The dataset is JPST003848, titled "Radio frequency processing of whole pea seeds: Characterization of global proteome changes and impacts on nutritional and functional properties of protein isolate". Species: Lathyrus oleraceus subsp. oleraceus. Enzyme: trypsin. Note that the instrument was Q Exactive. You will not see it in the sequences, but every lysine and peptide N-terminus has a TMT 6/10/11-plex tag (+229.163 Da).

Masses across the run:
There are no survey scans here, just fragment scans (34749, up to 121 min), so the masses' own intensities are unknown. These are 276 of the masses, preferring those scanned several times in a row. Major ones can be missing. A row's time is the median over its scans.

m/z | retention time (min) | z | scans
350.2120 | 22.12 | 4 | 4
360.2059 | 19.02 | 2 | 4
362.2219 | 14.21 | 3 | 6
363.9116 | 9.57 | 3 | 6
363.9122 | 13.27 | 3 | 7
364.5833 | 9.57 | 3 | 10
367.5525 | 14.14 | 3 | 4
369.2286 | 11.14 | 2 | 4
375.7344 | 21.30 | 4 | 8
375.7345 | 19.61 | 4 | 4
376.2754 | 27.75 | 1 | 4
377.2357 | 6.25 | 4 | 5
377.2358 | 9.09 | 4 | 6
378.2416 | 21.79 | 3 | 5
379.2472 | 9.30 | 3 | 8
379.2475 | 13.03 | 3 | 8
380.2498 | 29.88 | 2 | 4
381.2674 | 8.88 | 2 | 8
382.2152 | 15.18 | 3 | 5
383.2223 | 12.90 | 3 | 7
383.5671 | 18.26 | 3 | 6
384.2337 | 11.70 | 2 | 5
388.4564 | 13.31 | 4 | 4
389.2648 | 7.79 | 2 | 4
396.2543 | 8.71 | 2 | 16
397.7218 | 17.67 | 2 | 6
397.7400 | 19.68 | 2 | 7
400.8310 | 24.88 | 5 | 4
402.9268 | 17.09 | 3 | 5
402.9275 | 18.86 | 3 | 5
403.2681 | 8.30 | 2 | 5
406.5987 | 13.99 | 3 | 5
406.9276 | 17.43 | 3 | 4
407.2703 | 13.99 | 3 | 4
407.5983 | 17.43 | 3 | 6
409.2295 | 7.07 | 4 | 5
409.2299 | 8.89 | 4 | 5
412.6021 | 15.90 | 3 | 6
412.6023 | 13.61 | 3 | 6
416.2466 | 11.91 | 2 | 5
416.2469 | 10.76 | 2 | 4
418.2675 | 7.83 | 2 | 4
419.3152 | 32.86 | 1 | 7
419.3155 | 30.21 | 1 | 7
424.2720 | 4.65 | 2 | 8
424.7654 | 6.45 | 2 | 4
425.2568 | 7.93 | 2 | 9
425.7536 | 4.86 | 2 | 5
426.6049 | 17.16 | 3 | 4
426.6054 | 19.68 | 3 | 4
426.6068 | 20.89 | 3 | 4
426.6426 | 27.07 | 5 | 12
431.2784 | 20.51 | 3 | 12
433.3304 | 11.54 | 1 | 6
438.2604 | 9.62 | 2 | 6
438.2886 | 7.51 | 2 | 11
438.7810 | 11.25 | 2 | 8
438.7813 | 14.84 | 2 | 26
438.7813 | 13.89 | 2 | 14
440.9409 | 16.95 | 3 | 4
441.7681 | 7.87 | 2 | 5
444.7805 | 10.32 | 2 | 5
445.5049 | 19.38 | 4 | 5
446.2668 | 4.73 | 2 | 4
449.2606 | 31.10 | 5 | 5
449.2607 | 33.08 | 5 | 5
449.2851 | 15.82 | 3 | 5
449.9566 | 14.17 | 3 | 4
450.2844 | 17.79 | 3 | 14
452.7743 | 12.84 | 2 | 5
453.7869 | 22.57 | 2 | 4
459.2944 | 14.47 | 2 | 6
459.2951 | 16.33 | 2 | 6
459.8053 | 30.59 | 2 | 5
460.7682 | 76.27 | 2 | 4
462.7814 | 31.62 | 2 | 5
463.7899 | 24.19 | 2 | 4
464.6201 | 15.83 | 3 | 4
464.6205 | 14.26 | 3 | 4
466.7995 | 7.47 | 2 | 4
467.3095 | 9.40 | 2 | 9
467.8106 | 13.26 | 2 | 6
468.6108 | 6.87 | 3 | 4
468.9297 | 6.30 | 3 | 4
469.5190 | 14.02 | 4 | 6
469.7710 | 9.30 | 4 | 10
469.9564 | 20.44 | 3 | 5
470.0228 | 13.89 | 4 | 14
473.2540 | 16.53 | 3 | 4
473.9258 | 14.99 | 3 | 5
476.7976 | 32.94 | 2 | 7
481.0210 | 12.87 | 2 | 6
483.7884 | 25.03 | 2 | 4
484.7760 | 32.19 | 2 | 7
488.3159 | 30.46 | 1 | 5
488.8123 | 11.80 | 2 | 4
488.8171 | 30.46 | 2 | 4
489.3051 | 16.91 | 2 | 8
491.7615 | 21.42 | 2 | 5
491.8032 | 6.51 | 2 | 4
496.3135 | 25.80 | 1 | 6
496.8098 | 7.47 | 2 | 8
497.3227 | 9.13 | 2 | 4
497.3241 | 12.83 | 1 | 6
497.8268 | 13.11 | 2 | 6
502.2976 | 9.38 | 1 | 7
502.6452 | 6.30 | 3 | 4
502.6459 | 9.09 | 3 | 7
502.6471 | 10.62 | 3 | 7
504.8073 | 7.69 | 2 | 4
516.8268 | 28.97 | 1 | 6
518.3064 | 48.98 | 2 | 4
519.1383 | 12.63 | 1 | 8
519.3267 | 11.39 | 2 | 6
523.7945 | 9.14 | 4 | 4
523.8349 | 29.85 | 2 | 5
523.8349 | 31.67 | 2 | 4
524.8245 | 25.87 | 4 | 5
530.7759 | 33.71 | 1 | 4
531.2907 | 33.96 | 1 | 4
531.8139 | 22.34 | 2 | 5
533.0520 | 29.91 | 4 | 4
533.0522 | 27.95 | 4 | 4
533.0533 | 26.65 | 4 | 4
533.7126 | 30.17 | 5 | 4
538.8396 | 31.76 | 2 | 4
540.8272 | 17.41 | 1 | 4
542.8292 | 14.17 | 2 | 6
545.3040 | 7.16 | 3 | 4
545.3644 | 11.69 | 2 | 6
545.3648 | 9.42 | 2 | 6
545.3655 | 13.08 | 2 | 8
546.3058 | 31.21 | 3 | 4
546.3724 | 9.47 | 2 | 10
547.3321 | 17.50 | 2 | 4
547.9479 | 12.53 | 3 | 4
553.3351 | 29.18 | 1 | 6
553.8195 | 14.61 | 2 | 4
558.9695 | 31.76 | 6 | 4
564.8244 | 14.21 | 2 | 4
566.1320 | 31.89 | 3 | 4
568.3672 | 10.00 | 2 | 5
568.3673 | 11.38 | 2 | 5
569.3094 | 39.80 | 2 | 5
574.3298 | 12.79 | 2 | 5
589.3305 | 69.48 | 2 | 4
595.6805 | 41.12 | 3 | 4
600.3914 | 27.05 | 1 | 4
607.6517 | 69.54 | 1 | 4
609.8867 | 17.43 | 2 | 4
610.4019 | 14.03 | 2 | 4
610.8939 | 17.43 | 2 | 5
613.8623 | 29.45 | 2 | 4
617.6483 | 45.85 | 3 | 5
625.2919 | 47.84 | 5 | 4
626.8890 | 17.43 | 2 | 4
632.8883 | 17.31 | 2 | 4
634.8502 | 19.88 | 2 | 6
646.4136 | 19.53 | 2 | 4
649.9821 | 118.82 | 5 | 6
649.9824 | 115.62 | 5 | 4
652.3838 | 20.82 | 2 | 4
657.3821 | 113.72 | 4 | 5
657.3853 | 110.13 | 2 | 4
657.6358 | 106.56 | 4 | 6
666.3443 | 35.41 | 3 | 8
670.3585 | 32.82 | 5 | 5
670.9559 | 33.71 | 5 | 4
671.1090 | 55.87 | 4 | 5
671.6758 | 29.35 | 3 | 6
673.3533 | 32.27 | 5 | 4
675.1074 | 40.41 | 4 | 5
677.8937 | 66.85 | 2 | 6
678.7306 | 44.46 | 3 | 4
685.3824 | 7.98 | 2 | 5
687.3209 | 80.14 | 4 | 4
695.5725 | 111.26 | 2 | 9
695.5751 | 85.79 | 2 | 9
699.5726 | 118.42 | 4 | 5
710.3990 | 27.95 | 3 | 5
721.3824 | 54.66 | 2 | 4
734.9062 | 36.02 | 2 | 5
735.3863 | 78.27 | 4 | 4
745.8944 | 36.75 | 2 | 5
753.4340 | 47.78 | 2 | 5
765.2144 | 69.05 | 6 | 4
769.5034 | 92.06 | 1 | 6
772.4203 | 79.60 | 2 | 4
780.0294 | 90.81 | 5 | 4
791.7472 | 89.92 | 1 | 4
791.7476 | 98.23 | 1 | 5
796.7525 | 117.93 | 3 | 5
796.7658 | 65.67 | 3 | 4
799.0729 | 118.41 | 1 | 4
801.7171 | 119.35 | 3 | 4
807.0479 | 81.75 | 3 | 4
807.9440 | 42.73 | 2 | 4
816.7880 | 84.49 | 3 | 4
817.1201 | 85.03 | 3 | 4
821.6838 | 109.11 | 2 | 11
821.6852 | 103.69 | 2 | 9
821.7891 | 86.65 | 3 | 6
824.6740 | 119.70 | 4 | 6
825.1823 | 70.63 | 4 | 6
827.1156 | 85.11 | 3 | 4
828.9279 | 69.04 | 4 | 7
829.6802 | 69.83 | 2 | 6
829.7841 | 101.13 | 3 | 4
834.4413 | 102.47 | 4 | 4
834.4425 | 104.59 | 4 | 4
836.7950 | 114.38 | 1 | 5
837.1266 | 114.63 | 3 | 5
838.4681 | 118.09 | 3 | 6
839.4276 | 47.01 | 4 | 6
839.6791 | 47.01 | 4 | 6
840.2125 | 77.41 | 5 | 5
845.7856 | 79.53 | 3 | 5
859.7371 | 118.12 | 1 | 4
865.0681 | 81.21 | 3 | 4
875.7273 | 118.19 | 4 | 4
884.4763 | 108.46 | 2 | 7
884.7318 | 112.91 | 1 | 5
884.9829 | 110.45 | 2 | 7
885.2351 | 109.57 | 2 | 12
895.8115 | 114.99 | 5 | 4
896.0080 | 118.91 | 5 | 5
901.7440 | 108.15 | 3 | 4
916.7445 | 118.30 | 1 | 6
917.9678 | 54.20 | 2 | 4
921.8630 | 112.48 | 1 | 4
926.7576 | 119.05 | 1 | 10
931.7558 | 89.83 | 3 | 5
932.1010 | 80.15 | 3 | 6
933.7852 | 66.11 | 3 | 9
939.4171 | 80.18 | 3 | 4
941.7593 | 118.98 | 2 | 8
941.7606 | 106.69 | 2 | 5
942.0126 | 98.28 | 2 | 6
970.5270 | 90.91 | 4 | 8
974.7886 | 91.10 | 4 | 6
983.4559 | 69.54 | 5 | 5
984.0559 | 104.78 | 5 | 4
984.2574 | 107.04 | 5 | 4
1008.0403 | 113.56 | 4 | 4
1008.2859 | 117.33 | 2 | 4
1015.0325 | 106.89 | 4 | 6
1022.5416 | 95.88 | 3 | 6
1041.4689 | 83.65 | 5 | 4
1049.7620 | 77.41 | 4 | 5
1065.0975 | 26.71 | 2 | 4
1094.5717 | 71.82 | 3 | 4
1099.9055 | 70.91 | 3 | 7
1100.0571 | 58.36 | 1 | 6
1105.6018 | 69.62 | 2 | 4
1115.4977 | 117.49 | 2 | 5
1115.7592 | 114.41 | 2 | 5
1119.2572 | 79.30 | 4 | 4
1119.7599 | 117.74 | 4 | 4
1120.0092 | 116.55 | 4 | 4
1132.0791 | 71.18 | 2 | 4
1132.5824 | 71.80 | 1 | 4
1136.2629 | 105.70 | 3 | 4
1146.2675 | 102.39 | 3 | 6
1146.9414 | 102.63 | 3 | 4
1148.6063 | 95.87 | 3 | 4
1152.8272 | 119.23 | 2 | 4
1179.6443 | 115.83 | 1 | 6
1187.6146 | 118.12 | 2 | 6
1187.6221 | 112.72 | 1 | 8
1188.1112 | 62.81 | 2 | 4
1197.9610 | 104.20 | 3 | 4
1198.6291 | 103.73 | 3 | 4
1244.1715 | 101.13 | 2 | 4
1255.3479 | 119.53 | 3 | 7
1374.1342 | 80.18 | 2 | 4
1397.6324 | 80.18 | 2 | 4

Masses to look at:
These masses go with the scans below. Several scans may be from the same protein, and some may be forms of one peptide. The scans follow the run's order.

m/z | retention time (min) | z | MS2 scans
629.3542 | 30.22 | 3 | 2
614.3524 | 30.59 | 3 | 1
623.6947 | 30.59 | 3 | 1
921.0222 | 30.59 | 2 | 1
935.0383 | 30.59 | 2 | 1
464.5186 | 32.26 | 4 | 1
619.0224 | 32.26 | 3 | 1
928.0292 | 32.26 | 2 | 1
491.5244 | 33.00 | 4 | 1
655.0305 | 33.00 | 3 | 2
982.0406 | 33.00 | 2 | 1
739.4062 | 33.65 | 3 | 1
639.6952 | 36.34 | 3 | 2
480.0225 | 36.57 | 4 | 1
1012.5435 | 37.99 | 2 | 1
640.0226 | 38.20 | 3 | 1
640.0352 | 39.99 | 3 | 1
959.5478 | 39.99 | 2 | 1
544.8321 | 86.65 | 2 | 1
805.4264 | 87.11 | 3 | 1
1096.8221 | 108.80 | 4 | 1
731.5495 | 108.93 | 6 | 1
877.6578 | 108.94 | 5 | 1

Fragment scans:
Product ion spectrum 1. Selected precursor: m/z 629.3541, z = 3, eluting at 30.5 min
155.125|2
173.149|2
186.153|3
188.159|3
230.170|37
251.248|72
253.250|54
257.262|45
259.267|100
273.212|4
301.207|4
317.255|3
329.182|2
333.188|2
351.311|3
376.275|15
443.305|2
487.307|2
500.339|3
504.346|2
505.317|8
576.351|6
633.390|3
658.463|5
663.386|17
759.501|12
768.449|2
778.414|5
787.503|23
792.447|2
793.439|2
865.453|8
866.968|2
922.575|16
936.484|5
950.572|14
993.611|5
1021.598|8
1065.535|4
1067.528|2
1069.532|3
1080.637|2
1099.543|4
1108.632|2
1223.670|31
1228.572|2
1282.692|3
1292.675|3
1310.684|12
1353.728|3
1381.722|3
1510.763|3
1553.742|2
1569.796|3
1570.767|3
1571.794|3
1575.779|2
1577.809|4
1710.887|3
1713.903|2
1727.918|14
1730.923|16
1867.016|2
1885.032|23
Best match: AKEYASDSAEK [0.99]
Ions assigned: 230.170 (whole tag), 1223.670 (b_7+), 787.503 (b_3+), 663.386 (y_4+), 922.575 (a_4+), 376.275 (y_1+), 950.572 (b_4+), 759.501 (a_3+), 1310.684 (b_8+), 1021.598 (b_5+), 865.453 (y_6+), 505.317 (y_2+), 576.351 (y_3+), 936.484 (y_7+), 658.463 (b_2+), 778.414 (y_5+), 993.611 (a_5+), 301.207 (b_1+), 273.212 (a_1+), 1099.543 (y_8+), 1292.675 (b_8-H2O+), 1381.722 (b_9+), 1510.763 (b_10+), 793.439 (y_10++), 1108.632 (b_6+), 487.307 (y_2-H2O+), 1080.637 (a_6+), 1228.572 (y_9+)

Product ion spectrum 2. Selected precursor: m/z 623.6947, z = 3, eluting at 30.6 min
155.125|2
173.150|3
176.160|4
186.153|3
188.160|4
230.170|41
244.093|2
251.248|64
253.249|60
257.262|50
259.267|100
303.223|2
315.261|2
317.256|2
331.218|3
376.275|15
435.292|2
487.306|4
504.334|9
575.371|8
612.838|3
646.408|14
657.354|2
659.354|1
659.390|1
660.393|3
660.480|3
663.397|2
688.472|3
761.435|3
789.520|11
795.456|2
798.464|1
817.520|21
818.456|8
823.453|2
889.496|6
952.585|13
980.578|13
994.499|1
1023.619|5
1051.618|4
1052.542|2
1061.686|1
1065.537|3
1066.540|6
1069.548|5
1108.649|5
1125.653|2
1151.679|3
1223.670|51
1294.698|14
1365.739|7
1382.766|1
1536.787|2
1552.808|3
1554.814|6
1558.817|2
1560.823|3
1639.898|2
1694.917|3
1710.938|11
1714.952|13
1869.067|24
Best match: TKEYAGDAAQK [0.99]
Ions assigned: 1223.670 (b_7+), 230.170 (whole tag), 1869.067 (parent+), 817.520 (b_3+), 376.275 (y_1+), 1294.698 (b_8+), 646.408 (y_4+), 952.585 (a_4+), 980.578 (b_4+), 789.520 (a_3+), 504.334 (y_2+), 575.371 (y_3+), 818.456 (y_6+), 1365.739 (b_9+), 889.496 (y_7+), 1108.649 (b_6+), 1023.619 (a_5+), 487.306 (y_2-NH3+), 1051.618 (b_5+), 331.218 (b_1+), 660.480 (a_2+), 761.435 (y_5+), 688.472 (b_2+), 303.223 (a_1+), 244.093 (internal AGD)

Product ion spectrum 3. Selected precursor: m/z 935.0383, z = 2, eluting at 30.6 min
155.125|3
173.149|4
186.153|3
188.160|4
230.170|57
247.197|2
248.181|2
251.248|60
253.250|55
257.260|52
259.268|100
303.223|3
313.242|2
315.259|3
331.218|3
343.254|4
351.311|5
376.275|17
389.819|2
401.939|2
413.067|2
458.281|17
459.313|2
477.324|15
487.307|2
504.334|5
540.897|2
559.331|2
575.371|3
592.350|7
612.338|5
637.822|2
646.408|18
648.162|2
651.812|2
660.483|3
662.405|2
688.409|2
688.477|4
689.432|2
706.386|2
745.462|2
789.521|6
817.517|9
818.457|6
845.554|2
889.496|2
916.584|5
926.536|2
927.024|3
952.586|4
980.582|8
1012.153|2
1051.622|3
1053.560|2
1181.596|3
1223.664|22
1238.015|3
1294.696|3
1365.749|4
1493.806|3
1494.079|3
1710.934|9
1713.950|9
The same neutral mass as scan 2, in a different charge state and at about the same time. Shared peaks include scan 2's b_8+, b_9+, y_1+, y_2+, y_3+, y_4+, y_6+ and y_7+.
Best match: TKEYAGDAAQK [0.99]
Ions assigned: 230.170 (whole tag), 1223.664 (b_7+), 646.408 (y_4+), 376.275 (y_1+), 817.517 (b_3+), 980.582 (b_4+), 789.521 (a_3+), 818.457 (y_6+), 612.338 (b_7++), 504.334 (y_2+), 1365.749 (b_9+), 688.477 (b_2+), 952.586 (a_4+), 1493.806 (b_10+), 575.371 (y_3+), 1051.622 (b_5+), 303.223 (a_1+), 1294.696 (b_8+), 1181.596 (y_9+), 660.483 (a_2+), 331.218 (b_1+), 889.496 (y_7+), 487.307 (y_2-NH3+)

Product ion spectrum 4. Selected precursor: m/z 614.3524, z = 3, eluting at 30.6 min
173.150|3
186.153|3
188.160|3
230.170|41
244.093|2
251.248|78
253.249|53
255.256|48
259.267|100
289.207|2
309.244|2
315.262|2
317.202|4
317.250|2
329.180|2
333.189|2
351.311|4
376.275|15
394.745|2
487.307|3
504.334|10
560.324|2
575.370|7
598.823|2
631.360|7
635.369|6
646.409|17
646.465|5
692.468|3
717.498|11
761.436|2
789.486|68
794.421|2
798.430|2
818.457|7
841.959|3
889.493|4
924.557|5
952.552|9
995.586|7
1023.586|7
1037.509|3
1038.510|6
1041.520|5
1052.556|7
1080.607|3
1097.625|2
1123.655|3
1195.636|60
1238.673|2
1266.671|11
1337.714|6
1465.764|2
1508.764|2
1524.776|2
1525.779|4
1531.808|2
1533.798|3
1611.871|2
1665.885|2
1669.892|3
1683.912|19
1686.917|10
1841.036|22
Best match: SKDYAGDAAQK [0.99]
Ions assigned: 789.486 (b_3+), 1195.636 (b_7+), 230.170 (whole tag), 1841.036 (parent+), 646.409 (y_4+), 376.275 (y_1+), 1266.671 (b_8+), 504.334 (y_2+), 952.552 (b_4+), 818.457 (y_6+), 575.370 (y_3+), 995.586 (a_5+), 1052.556 (y_8+), 1023.586 (b_5+), 1337.714 (b_9+), 924.557 (a_4+), 646.465 (a_2+), 889.493 (y_7+), 317.202 (b_1+), 487.307 (y_2-NH3+), 1080.607 (b_6+), 1465.764 (b_10+), 1238.673 (a_8+), 761.436 (y_5+), 289.207 (a_1+), 244.093 (internal AGD)

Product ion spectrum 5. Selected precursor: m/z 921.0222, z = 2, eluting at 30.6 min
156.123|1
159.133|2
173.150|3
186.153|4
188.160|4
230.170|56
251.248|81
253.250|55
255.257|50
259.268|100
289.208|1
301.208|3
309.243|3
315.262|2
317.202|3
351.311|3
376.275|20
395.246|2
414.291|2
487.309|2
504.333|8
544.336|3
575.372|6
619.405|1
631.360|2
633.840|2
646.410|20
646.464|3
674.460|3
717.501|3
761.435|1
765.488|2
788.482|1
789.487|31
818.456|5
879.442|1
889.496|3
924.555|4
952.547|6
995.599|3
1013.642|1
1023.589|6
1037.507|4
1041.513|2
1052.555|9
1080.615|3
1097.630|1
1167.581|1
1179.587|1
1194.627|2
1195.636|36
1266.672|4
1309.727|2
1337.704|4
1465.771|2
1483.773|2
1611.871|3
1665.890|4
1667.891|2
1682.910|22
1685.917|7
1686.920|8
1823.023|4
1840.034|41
Same neutral mass as scan 4, in a different charge state and at about the same time. Shared peaks include that scan's y_1+, y_2+, y_3+, y_4+, y_5+, y_6+, y_7+ and y_8+.
Best match: SKDYAGDAAQK [0.99]
Ions assigned: 230.170 (whole tag), 1195.636 (b_7+), 789.487 (b_3+), 646.410 (y_4+), 376.275 (y_1+), 1052.555 (y_8+), 504.333 (y_2+), 575.372 (y_3+), 952.547 (b_4+), 1023.589 (b_5+), 818.456 (y_6+), 1266.672 (b_8+), 924.555 (a_4+), 1337.704 (b_9+), 646.464 (a_2+), 317.202 (b_1+), 1080.615 (b_6+), 889.496 (y_7+), 995.599 (a_5+), 674.460 (b_2+), 1465.771 (b_10+), 633.840 (b_8++), 487.309 (y_2-NH3+), 289.208 (a_1+), 761.435 (y_5+), 1167.581 (y_9+)

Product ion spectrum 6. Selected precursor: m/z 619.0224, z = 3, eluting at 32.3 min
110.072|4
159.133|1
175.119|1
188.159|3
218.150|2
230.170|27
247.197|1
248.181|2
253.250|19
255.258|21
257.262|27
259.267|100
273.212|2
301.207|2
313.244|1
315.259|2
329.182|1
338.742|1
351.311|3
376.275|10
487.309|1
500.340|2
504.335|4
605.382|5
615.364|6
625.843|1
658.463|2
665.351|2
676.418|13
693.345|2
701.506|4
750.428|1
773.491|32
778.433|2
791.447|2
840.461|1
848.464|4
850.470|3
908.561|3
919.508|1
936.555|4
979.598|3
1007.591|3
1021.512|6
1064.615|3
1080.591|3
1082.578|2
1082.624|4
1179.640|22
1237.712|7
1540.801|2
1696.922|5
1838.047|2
Best match: AKDYAGDATQK [0.99]
Ions assigned: 773.491 (b_3+), 230.170 (whole tag), 1179.640 (b_7+), 676.418 (y_4+), 376.275 (y_1+), 605.382 (y_3+), 936.555 (b_4+), 504.335 (y_2+), 848.464 (y_6+), 1064.615 (b_6+), 979.598 (a_5+), 1007.591 (b_5+), 908.561 (a_4+), 301.207 (b_1+), 273.212 (a_1+), 791.447 (y_5+), 658.463 (b_2+), 487.309 (y_2-NH3+), 919.508 (y_7+), 625.843 (b_8++)

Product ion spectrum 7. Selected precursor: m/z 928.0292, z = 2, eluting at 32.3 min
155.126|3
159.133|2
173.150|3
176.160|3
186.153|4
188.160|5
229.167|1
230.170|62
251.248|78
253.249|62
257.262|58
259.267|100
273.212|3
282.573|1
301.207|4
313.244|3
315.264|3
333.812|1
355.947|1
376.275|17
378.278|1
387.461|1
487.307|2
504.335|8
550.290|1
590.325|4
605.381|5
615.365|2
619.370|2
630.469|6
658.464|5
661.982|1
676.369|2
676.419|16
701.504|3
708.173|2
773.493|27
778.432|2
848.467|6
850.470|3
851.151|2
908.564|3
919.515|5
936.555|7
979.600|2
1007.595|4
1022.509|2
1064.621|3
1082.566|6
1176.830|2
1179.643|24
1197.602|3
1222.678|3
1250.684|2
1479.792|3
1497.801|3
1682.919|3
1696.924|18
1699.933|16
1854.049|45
Same neutral mass as scan 6, at another charge and at about the same time. Shared peaks include scan 6's b_6+, b_7+, y_1+, y_2+, y_3+, y_4+, y_6+ and y_7+.
Best match: AKDYAGDATQK [0.99]
Ions assigned: 230.170 (whole tag), 773.493 (b_3+), 1179.643 (b_7+), 376.275 (y_1+), 676.419 (y_4+), 504.335 (y_2+), 936.555 (b_4+), 1082.566 (y_8+), 848.467 (y_6+), 630.469 (a_2+), 658.464 (b_2+), 605.381 (y_3+), 919.515 (y_7+), 1007.595 (b_5+), 301.207 (b_1+), 590.325 (b_7++), 1197.602 (y_9+), 1479.792 (b_10+), 908.564 (a_4+), 273.212 (a_1+), 1064.621 (b_6+), 1222.678 (a_8+), 979.600 (a_5+), 1250.684 (b_8+), 487.307 (y_2-NH3+), 676.369 (b_9++)

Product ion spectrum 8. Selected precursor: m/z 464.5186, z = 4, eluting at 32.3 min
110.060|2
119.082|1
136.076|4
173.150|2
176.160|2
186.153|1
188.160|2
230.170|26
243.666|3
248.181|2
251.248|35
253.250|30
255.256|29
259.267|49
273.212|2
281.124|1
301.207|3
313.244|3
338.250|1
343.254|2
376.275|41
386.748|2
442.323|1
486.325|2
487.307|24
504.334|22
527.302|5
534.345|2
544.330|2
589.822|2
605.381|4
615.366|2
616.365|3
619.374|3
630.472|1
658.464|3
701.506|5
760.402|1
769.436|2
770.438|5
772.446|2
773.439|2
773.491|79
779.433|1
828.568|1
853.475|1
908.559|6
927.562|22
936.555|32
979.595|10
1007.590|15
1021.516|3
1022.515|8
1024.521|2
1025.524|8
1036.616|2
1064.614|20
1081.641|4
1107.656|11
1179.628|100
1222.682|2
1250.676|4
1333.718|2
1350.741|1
The same neutral mass as scan 6, at another charge and at about the same time. The peaks in common include that scan's b_2+, b_3+, b_4+, b_5+, b_6+, y_1+, y_2+ and y_3+.
Best match: AKDYAGDATQK [0.99]
Ions assigned: 773.491 (b_3+), 376.275 (y_1+), 936.555 (b_4+), 230.170 (whole tag), 487.307 (y_2-NH3+), 504.334 (y_2+), 1064.614 (b_6+), 1007.590 (b_5+), 979.595 (a_5+), 908.559 (a_4+), 136.076 (imm. Y), 605.381 (y_3+), 1250.676 (b_8+), 658.464 (b_2+), 301.207 (b_1+), 486.325 (y_2-H2O+), 1222.682 (a_8+), 273.212 (a_1+), 1333.718 (b_9-H2O+), 773.439 (y_5-H2O+), 1036.616 (a_6+), 630.472 (a_2+)

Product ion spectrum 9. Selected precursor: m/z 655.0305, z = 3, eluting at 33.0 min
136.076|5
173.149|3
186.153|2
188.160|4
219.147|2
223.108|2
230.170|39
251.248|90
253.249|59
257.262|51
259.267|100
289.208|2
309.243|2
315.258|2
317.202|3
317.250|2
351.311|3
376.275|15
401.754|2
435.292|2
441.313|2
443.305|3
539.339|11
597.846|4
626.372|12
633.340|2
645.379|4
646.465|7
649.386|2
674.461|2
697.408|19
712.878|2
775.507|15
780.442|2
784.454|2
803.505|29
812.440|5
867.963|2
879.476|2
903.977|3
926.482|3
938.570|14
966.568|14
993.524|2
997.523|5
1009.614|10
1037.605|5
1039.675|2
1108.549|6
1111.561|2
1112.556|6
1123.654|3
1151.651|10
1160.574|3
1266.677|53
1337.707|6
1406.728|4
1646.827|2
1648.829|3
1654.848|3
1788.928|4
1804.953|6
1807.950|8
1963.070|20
Best match: SKEYANDASYK [0.99]
Ions assigned: 1266.677 (b_7+), 230.170 (whole tag), 803.505 (b_3+), 1963.070 (parent+), 697.408 (y_4+), 775.507 (a_3+), 376.275 (y_1+), 938.570 (a_4+), 966.568 (b_4+), 626.372 (y_3+), 539.339 (y_2+), 1151.651 (b_6+), 1009.614 (a_5+), 646.465 (a_2+), 1337.707 (b_8+), 997.523 (y_7+), 812.440 (y_5+), 136.076 (imm. Y), 1037.605 (b_5+), 1406.728 (b_9-H2O+), 317.202 (b_1+), 926.482 (y_6+), 1123.654 (a_6+), 1160.574 (y_8+), 712.878 (b_9++), 674.461 (b_2+), 289.208 (a_1+)

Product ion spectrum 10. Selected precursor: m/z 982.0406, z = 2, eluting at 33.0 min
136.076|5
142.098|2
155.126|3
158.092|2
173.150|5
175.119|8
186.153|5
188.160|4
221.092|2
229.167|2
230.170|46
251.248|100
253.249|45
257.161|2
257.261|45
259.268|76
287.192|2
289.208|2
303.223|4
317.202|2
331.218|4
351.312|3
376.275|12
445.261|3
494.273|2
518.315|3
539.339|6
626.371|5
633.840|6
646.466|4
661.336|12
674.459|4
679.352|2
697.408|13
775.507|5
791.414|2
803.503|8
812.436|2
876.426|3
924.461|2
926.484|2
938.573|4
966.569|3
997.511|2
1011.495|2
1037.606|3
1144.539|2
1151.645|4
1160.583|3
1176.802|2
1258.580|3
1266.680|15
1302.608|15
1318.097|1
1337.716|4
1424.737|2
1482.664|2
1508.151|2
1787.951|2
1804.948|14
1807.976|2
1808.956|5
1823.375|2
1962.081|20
The same neutral mass as scan 9, at another charge and at about the same time. Recurring here: scan 9's y_1+, y_2+, y_3+, y_4+, y_5+, y_6+, y_7+ and y_8+.
Best match: SKEYANDASYK [0.99]
Ions assigned: 230.170 (whole tag), 1266.680 (b_7+), 697.408 (y_4+), 376.275 (y_1+), 803.503 (b_3+), 633.840 (b_7++), 539.339 (y_2+), 136.076 (imm. Y), 626.371 (y_3+), 775.507 (a_3+), 674.459 (b_2+), 646.466 (a_2+), 938.573 (a_4+), 1151.645 (b_6+), 1337.716 (b_8+), 1160.583 (y_8+), 966.569 (b_4+), 1037.606 (b_5+), 997.511 (y_7+), 926.484 (y_6+), 812.436 (y_5+), 317.202 (b_1+), 1424.737 (b_9+), 289.208 (a_1+)
Likely also present: TNTDGTGYGSTGQGYVR, charge 2, m/z 981.97; its peaks: 175.119 (y_1+), 445.261 (b_2+), 494.273 (y_4+), 661.336 (b_4+), 679.352 (y_6+), 876.426 (b_7+), 1144.539 (y_11+), 1302.608 (y_13+)

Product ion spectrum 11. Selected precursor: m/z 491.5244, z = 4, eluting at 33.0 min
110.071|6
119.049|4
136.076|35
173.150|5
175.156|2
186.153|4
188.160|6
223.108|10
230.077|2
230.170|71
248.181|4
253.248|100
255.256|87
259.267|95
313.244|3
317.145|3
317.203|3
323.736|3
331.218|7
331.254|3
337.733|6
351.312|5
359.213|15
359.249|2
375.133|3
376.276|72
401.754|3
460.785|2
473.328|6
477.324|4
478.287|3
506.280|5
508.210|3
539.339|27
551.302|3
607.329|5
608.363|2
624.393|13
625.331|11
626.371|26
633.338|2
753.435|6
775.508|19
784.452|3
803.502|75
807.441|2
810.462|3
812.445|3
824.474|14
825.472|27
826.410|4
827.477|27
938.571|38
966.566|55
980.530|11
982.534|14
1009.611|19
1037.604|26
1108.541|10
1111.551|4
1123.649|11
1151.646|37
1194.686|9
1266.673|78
The same neutral mass as scan 9, at another charge and at about the same time. Shared peaks include scan 9's b_3+, b_4+, b_5+, b_6+, b_7+, y_1+, y_2+ and y_3+.
Best match: SKEYANDASYK [0.99]
Ions assigned: 1266.673 (b_7+), 803.502 (b_3+), 376.276 (y_1+), 230.170 (whole tag), 966.566 (b_4+), 938.571 (a_4+), 1151.646 (b_6+), 136.076 (imm. Y), 539.339 (y_2+), 1037.604 (b_5+), 626.371 (y_3+), 775.508 (a_3+), 1009.611 (a_5+), 625.331 (b_7-NH3++), 1123.649 (a_6+), 337.733 (b_2++), 317.203 (b_1+), 608.363 (y_3-H2O+), 230.077 (internal ND), 359.249 (y_1-NH3+)

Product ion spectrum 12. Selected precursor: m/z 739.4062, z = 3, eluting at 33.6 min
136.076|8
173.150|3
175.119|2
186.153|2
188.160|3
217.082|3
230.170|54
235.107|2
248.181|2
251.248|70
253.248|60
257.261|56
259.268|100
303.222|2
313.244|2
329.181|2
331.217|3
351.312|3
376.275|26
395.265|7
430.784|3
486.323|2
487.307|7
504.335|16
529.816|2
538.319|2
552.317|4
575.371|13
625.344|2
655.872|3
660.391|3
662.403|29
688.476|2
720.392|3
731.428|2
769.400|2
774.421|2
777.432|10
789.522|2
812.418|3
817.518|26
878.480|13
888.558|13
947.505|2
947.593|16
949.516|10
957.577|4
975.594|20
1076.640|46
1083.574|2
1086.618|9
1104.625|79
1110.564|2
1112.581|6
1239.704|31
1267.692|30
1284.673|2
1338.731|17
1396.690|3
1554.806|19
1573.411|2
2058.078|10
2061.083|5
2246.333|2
Best match: TKEASEYATDSAQK [0.99]
Ions assigned: 1104.625 (b_6+), 230.170 (whole tag), 1076.640 (a_6+), 1239.704 (a_7+), 1267.692 (b_7+), 662.403 (y_4+), 817.518 (b_3+), 376.275 (y_1+), 975.594 (b_5+), 1554.806 (b_10+), 1338.731 (b_8+), 947.593 (a_5+), 504.335 (y_2+), 888.558 (b_4+), 575.371 (y_3+), 878.480 (y_6+), 777.432 (y_5+), 949.516 (y_7+), 1086.618 (b_6-H2O+), 136.076 (imm. Y), 487.307 (y_2-NH3+), 1112.581 (y_8+), 957.577 (b_5-H2O+), 812.418 (b_11-H2O++), 217.082 (internal SE), 331.217 (b_1+), 720.392 (b_9++), 303.222 (a_1+), 769.400 (b_10-NH3++), 789.522 (a_3+), 235.107 (internal YA), 625.344 (b_7-H2O++), 688.476 (b_2+), 486.323 (y_2-H2O+)

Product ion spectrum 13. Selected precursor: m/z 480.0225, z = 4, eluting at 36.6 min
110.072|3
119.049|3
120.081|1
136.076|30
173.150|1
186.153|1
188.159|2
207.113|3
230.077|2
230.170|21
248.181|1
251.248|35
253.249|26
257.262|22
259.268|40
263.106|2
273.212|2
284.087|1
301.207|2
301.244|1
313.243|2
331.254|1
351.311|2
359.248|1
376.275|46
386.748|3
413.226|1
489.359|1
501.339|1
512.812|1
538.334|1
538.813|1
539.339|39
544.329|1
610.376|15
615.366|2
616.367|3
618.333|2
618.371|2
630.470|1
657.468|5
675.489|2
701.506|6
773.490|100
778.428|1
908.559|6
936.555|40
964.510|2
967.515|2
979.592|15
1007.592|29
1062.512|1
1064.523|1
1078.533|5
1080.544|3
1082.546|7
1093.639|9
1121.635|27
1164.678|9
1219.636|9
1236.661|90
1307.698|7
Best match: AKDYANDAAYK [0.99]
Ions assigned: 773.490 (b_3+), 1236.661 (b_7+), 376.275 (y_1+), 936.555 (b_4+), 539.339 (y_2+), 136.076 (imm. Y), 1007.592 (b_5+), 1121.635 (b_6+), 230.170 (whole tag), 610.376 (y_3+), 979.592 (a_5+), 1093.639 (a_6+), 1219.636 (b_7-NH3+), 1307.698 (b_8+), 908.559 (a_4+), 301.207 (b_1+), 230.077 (internal ND), 273.212 (a_1+), 630.470 (a_2+), 359.248 (y_1-NH3+), 778.428 (y_5-H2O+)

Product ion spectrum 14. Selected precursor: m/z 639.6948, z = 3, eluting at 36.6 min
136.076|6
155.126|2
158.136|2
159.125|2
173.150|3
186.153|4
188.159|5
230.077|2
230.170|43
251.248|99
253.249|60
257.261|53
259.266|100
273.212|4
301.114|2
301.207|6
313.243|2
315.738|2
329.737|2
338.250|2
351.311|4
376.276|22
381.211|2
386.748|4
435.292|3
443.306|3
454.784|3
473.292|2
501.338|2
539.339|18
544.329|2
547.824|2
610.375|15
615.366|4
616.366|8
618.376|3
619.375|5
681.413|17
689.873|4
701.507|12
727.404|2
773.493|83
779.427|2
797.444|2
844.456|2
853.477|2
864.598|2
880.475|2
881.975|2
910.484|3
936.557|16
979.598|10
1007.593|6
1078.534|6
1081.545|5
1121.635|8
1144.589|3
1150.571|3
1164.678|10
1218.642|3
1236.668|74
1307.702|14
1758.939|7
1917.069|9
The same neutral mass as scan 13, at another charge and at about the same time. Recurring here: scan 13's b_4+, b_5+, b_6+, b_7+, b_8+, y_1+, y_2+ and y_3+.
Best match: AKDYANDAAYK [0.99]
Ions assigned: 773.493 (b_3+), 1236.668 (b_7+), 230.170 (whole tag), 376.276 (y_1+), 539.339 (y_2+), 681.413 (y_4+), 936.557 (b_4+), 610.375 (y_3+), 1307.702 (b_8+), 979.598 (a_5+), 1917.069 (parent+), 1121.635 (b_6+), 1007.593 (b_5+), 136.076 (imm. Y), 301.207 (b_1+), 273.212 (a_1+), 689.873 (b_9++), 910.484 (y_6+), 1144.589 (y_8+), 1218.642 (b_7-H2O+), 301.114 (internal AND), 329.737 (b_2++)

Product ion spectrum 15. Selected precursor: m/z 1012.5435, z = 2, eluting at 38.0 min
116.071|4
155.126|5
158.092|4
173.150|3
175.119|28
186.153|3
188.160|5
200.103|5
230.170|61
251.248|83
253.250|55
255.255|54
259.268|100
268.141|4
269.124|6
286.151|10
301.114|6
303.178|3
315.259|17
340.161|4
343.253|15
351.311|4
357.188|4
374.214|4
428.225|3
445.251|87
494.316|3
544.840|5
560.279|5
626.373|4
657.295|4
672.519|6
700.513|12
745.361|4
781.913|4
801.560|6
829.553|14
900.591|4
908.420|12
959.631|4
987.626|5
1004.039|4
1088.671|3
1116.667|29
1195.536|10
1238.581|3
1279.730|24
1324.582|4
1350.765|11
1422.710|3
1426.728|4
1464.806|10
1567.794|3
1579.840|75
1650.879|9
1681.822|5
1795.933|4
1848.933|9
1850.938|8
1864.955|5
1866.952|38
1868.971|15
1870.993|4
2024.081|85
Best match: IKEASEYANDAAQR [0.99]
Ions assigned: 445.251 (y_4+), 2024.081 (parent+), 1579.840 (b_10+), 230.170 (whole tag), 1116.667 (b_6+), 175.119 (y_1+), 1279.730 (b_7+), 315.259 (a_1+), 343.253 (b_1+), 829.553 (b_3+), 700.513 (b_2+), 908.420 (y_8+), 1350.765 (b_8+), 286.151 (y_2-NH3+), 1195.536 (y_11+), 1464.806 (b_9+), 1650.879 (b_11+), 672.519 (a_2+), 301.114 (internal AND), 801.560 (a_3+), 560.279 (y_5+), 1681.822 (y_13+), 987.626 (b_5+), 200.103 (internal AQ), 781.913 (b_10-NH3++), 1324.582 (y_12+), 158.092 (y_1-NH3+), 357.188 (y_3-NH3+), 374.214 (y_3+), 959.631 (a_5+), 900.591 (b_4+), 1004.039 (parent-NH3++), 745.361 (y_7+), 657.295 (y_6-NH3+), 1088.671 (a_6+), 303.178 (y_2+), 428.225 (y_4-NH3+)

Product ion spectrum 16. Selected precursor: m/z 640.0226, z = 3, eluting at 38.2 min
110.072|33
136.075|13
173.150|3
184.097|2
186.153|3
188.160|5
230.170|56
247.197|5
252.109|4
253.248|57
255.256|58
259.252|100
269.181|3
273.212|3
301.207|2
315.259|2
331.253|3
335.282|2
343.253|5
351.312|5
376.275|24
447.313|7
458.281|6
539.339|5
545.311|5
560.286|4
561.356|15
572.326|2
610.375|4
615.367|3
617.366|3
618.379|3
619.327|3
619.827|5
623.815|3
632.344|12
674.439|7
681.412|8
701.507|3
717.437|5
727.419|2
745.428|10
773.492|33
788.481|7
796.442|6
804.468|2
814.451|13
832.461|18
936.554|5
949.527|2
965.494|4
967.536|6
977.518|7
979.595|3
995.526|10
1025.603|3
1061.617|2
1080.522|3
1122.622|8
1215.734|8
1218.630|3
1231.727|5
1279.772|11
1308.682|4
Against scan 14, this peptide measures about 0.98 Da heavier. Shared peaks include scan 14's b_1+, b_3+, b_4+, y_1+, y_2+, y_3+ and y_4+. Moved by the same mass: scan 14's b_6+ to 1122.622, b_8+ to 1308.682.
Best match: AKDYAN(deam)DAAYK [0.98]
Ions assigned: 230.170 (whole tag), 773.492 (b_3+), 376.275 (y_1+), 136.075 (imm. Y), 1122.622 (b_6+), 681.412 (y_4+), 796.442 (y_5+), 936.554 (b_4+), 539.339 (y_2+), 610.375 (y_3+), 1308.682 (b_8+), 273.212 (a_1+), 619.327 (b_7++), 301.207 (b_1+)

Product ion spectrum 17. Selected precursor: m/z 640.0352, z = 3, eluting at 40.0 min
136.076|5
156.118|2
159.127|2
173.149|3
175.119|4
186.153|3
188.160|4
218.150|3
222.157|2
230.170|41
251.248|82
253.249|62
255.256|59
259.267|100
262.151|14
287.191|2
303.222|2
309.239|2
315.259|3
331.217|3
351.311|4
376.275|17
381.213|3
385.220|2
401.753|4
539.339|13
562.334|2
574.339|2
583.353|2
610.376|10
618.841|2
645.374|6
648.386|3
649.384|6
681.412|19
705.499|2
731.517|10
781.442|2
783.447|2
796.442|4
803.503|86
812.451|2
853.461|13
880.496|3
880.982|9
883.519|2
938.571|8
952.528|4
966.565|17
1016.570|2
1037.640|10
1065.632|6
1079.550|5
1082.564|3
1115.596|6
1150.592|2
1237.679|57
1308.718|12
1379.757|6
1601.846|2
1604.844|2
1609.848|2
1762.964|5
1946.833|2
Best match: TKDYVGDAAYK [0.99]
Ions assigned: 803.503 (b_3+), 1237.679 (b_7+), 230.170 (whole tag), 681.412 (y_4+), 966.565 (b_4+), 376.275 (y_1+), 539.339 (y_2+), 853.461 (y_6+), 1308.718 (b_8+), 610.376 (y_3+), 1037.640 (a_5+), 938.571 (a_4+), 1115.596 (y_8+), 1065.632 (b_5+), 1379.757 (b_9+), 136.076 (imm. Y), 796.442 (y_5+), 952.528 (y_7+), 331.217 (b_1+), 303.222 (a_1+)

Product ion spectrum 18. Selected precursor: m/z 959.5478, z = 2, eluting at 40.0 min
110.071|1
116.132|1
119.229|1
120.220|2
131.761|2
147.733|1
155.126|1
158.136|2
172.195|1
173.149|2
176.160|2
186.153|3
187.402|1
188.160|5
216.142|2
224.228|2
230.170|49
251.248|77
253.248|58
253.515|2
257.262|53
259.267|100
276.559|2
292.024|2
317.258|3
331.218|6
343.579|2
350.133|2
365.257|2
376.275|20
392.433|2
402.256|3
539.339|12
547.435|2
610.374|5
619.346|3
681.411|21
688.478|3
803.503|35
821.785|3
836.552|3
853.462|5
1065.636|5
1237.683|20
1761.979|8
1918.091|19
The same neutral mass as scan 17, at another charge and at about the same time. The peaks in common include that scan's b_3+, b_5+, b_7+, y_1+, y_2+, y_3+, y_4+ and y_6+.
Best match: TKDYVGDAAYK [0.99]
Ions assigned: 230.170 (whole tag), 803.503 (b_3+), 681.411 (y_4+), 1237.683 (b_7+), 376.275 (y_1+), 1918.091 (parent+), 539.339 (y_2+), 331.218 (b_1+), 1065.636 (b_5+), 610.374 (y_3+), 853.462 (y_6+), 619.346 (b_7++), 688.478 (b_2+)

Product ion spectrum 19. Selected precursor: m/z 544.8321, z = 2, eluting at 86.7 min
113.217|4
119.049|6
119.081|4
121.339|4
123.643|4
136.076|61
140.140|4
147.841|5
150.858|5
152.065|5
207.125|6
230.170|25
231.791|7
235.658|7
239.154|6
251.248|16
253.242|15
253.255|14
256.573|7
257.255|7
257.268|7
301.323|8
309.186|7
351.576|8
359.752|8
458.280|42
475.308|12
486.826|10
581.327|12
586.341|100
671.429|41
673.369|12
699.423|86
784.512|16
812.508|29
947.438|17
Best match: unassigned

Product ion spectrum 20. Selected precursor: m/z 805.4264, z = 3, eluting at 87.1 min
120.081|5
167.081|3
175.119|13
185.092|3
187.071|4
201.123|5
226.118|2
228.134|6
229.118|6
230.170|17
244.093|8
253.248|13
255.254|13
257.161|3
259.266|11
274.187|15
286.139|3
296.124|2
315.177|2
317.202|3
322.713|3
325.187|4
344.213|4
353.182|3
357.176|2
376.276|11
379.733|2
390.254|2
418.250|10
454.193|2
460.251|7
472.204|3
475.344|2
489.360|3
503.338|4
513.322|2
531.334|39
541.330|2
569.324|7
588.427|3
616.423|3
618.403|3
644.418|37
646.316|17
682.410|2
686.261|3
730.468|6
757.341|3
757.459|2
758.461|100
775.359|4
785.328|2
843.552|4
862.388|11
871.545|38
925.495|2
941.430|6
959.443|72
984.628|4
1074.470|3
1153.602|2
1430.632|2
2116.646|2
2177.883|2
Best match: STLLNLLAGDLDPSEGEGEVR [0.99]
Ions assigned: 758.461 (b_5+), 959.443 (y_9+), 531.334 (b_3+), 871.545 (b_6+), 644.418 (b_4+), 646.316 (y_6+), 230.170 (whole tag), 274.187 (y_2+), 175.119 (y_1+), 862.388 (y_8+), 418.250 (b_2+), 244.093 (internal AGD), 460.251 (y_4+), 941.430 (y_9-H2O+), 730.468 (a_5+), 228.134 (internal LN), 229.118 (internal DL), 201.123 (internal DL-CO), 503.338 (a_3+), 843.552 (a_6+), 187.071 (internal EG), 775.359 (y_7+), 984.628 (b_7+), 185.092 (internal PS), 1074.470 (y_10+), 317.202 (b_1+), 167.081 (internal PS-H2O), 257.161 (y_2-NH3+), 286.139 (internal GDL), 616.423 (a_4+), 757.341 (y_7-H2O+), 1430.632 (y_14+), 390.254 (a_2+), 357.176 (internal LAGD), 513.322 (b_3-H2O+)

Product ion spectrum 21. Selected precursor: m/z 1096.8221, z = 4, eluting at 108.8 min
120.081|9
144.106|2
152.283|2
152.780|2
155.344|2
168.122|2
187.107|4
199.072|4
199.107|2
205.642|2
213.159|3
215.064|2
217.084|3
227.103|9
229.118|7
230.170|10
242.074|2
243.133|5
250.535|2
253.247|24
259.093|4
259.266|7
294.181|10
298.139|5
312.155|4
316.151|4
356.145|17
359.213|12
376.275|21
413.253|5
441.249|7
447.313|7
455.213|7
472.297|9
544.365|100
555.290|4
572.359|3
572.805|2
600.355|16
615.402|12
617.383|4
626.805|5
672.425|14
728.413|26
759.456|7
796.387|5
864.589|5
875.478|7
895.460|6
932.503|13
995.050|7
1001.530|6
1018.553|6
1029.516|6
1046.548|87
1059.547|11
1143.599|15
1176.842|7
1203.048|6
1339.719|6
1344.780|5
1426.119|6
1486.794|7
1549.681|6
Best match: EIQQFGNPPVFPEEVVEELESVAIVESVGDESGAPAK [0.90]
Ions assigned: 544.365 (y_3+), 1046.548 (b_7+), 728.413 (b_4+), 376.275 (y_1+), 356.145 (internal PEE), 600.355 (b_3+), 1143.599 (b_8+), 672.425 (y_5+), 932.503 (b_6+), 615.402 (y_4+), 359.213 (b_1+), 230.170 (whole tag), 294.181 (internal PPV), 120.081 (imm. F), 227.103 (internal PE), 472.297 (b_2+), 441.249 (internal PPVF), 875.478 (b_5+), 229.118 (internal EV), 759.456 (y_6+), 455.213 (internal PEEV), 447.313 (y_2+), 1486.794 (b_11+), 1029.516 (b_7-NH3+), 1018.553 (a_7+), 1339.719 (b_10+), 298.139 (internal ESV-H2O), 243.133 (internal EL), 259.093 (internal EE), 316.151 (internal ESV), 187.107 (internal SV), 199.072 (internal ES-H2O), 572.359 (a_3+), 213.159 (internal IV), 217.084 (internal ES), 199.107 (internal PE-CO)

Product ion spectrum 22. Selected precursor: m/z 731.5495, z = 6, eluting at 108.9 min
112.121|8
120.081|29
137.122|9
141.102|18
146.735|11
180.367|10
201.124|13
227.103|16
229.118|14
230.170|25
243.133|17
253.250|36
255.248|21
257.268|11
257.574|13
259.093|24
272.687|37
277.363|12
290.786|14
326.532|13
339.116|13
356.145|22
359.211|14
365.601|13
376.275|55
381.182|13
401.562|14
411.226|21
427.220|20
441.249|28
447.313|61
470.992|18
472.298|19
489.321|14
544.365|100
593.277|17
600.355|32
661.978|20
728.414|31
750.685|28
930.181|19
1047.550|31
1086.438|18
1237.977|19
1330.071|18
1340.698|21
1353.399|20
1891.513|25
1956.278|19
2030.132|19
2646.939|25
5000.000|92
Same neutral mass as scan 21, at another charge and at about the same time. The peaks in common include that scan's b_1+, b_2+, b_3+, b_4+, y_1+, y_2+ and y_3+.
Best match: EIQQFGNPPVFPEEVVEELESVAIVESVGDESGAPAK [0.60]
Ions assigned: 544.365 (y_3+), 447.313 (y_2+), 376.275 (y_1+), 272.687 (y_3++), 600.355 (b_3+), 728.414 (b_4+), 120.081 (imm. F), 441.249 (internal PPVF), 230.170 (whole tag), 356.145 (internal PEE), 472.298 (b_2+), 359.211 (b_1+)

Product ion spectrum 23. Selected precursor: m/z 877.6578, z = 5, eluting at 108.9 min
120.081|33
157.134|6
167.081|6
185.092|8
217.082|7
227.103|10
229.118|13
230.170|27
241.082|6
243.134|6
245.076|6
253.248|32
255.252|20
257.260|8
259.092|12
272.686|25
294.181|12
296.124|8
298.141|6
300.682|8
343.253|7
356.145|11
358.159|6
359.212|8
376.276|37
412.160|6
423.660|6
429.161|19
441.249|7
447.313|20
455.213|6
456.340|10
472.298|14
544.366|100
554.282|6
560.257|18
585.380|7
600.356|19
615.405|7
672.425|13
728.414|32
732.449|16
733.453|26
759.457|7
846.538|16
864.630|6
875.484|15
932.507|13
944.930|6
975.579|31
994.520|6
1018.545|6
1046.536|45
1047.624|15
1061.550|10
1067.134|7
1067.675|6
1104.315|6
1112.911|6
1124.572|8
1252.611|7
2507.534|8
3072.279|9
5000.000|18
The same neutral mass as scan 21, at another charge and at about the same time. The peaks in common include scan 21's b_5+, b_6+, y_1+, y_2+, y_3+, y_4+, y_5+ and y_6+.
Best match: EIQQFGNPPVFPEEVVEELESVAIVESVGDESGAPAK [0.90]
Ions assigned: 544.366 (y_3+), 376.276 (y_1+), 120.081 (imm. F), 728.414 (b_4+), 230.170 (whole tag), 272.686 (y_3++), 447.313 (y_2+), 600.356 (b_3+), 875.484 (b_5+), 472.298 (b_2+), 672.425 (y_5+), 229.118 (internal EV), 932.507 (b_6+), 294.181 (internal PPV), 259.092 (internal EE), 356.145 (internal PEE), 227.103 (internal PE), 359.212 (b_1+), 615.405 (y_4+), 759.457 (y_6+), 217.082 (internal ES), 441.249 (internal PPVF), 554.282 (internal PEEVV), 455.213 (internal PEEV), 241.082 (internal EE-H2O), 243.134 (internal EL), 358.159 (internal EEV), 245.076 (internal DE)

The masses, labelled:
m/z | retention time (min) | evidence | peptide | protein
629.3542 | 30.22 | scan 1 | AKEYASDSAEK | Uncharacterized protein (A0A9D5AKI1)
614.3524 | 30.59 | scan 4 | SKDYAGDAAQK | Uncharacterized protein (A0A9D5AKI1)
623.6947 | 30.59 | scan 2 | TKEYAGDAAQK | Uncharacterized protein (A0A9D5AKI1)
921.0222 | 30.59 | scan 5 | SKDYAGDAAQK | Uncharacterized protein (A0A9D5AKI1)
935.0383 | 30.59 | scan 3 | TKEYAGDAAQK | Uncharacterized protein (A0A9D5AKI1)
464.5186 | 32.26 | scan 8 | AKDYAGDATQK | Uncharacterized protein (A0A9D5AKI1)
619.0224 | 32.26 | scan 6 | AKDYAGDATQK | Uncharacterized protein (A0A9D5AKI1)
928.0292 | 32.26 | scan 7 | AKDYAGDATQK | Uncharacterized protein (A0A9D5AKI1)
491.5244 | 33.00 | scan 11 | SKEYANDASYK | Uncharacterized protein (A0A9D5AKI1)
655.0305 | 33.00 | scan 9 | SKEYANDASYK | Uncharacterized protein (A0A9D5AKI1)
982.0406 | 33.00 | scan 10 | SKEYANDASYK | Uncharacterized protein (A0A9D5AKI1)
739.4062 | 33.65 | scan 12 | TKEASEYATDSAQK | Uncharacterized protein (A0A9D5AKI1)
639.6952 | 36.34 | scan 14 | AKDYANDAAYK | Uncharacterized protein (A0A9D5AKI1)
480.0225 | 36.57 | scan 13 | AKDYANDAAYK | Uncharacterized protein (A0A9D5AKI1)
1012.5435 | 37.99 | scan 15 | IKEASEYANDAAQR | Uncharacterized protein (A0A9D5AKI1)
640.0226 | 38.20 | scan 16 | AKDYAN(deam)DAAYK | Uncharacterized protein (A0A9D5AKI1)
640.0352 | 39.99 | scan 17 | TKDYVGDAAYK | Uncharacterized protein (A0A9D5AKI1)
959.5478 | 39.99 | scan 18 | TKDYVGDAAYK | Uncharacterized protein (A0A9D5AKI1)
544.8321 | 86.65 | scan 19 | unknown | -
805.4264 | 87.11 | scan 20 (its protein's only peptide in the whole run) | STLLNLLAGDLDPSEGEGEVR | ABC transporter F member 4 (A0A9D4Y700) (rests on one peptide)
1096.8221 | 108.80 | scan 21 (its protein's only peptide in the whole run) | EIQQFGNPPVFPEEVVEELESVAIVESVGDESGAPAK | leucine--tRNA ligase (A0A9D5AIW8) (rests on one peptide)
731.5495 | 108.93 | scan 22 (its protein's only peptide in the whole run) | EIQQFGNPPVFPEEVVEELESVAIVESVGDESGAPAK (uncertain) | leucine--tRNA ligase (A0A9D5AIW8), if the peptide is right (rests on one peptide)
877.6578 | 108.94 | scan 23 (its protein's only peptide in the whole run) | EIQQFGNPPVFPEEVVEELESVAIVESVGDESGAPAK | leucine--tRNA ligase (A0A9D5AIW8) (rests on one peptide)

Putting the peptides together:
- Scans 1, 2, 3, 4, 5, 6, 7, 8, 9, 10, 11, 12, 13, 14, 15, 16, 17 and 18: 9 peptides of Uncharacterized protein (KIW84_040763, A0A9D5AKI1). These scans cover residues 301-311, 319-340, 348-391 and 400-427 of its 460 residues.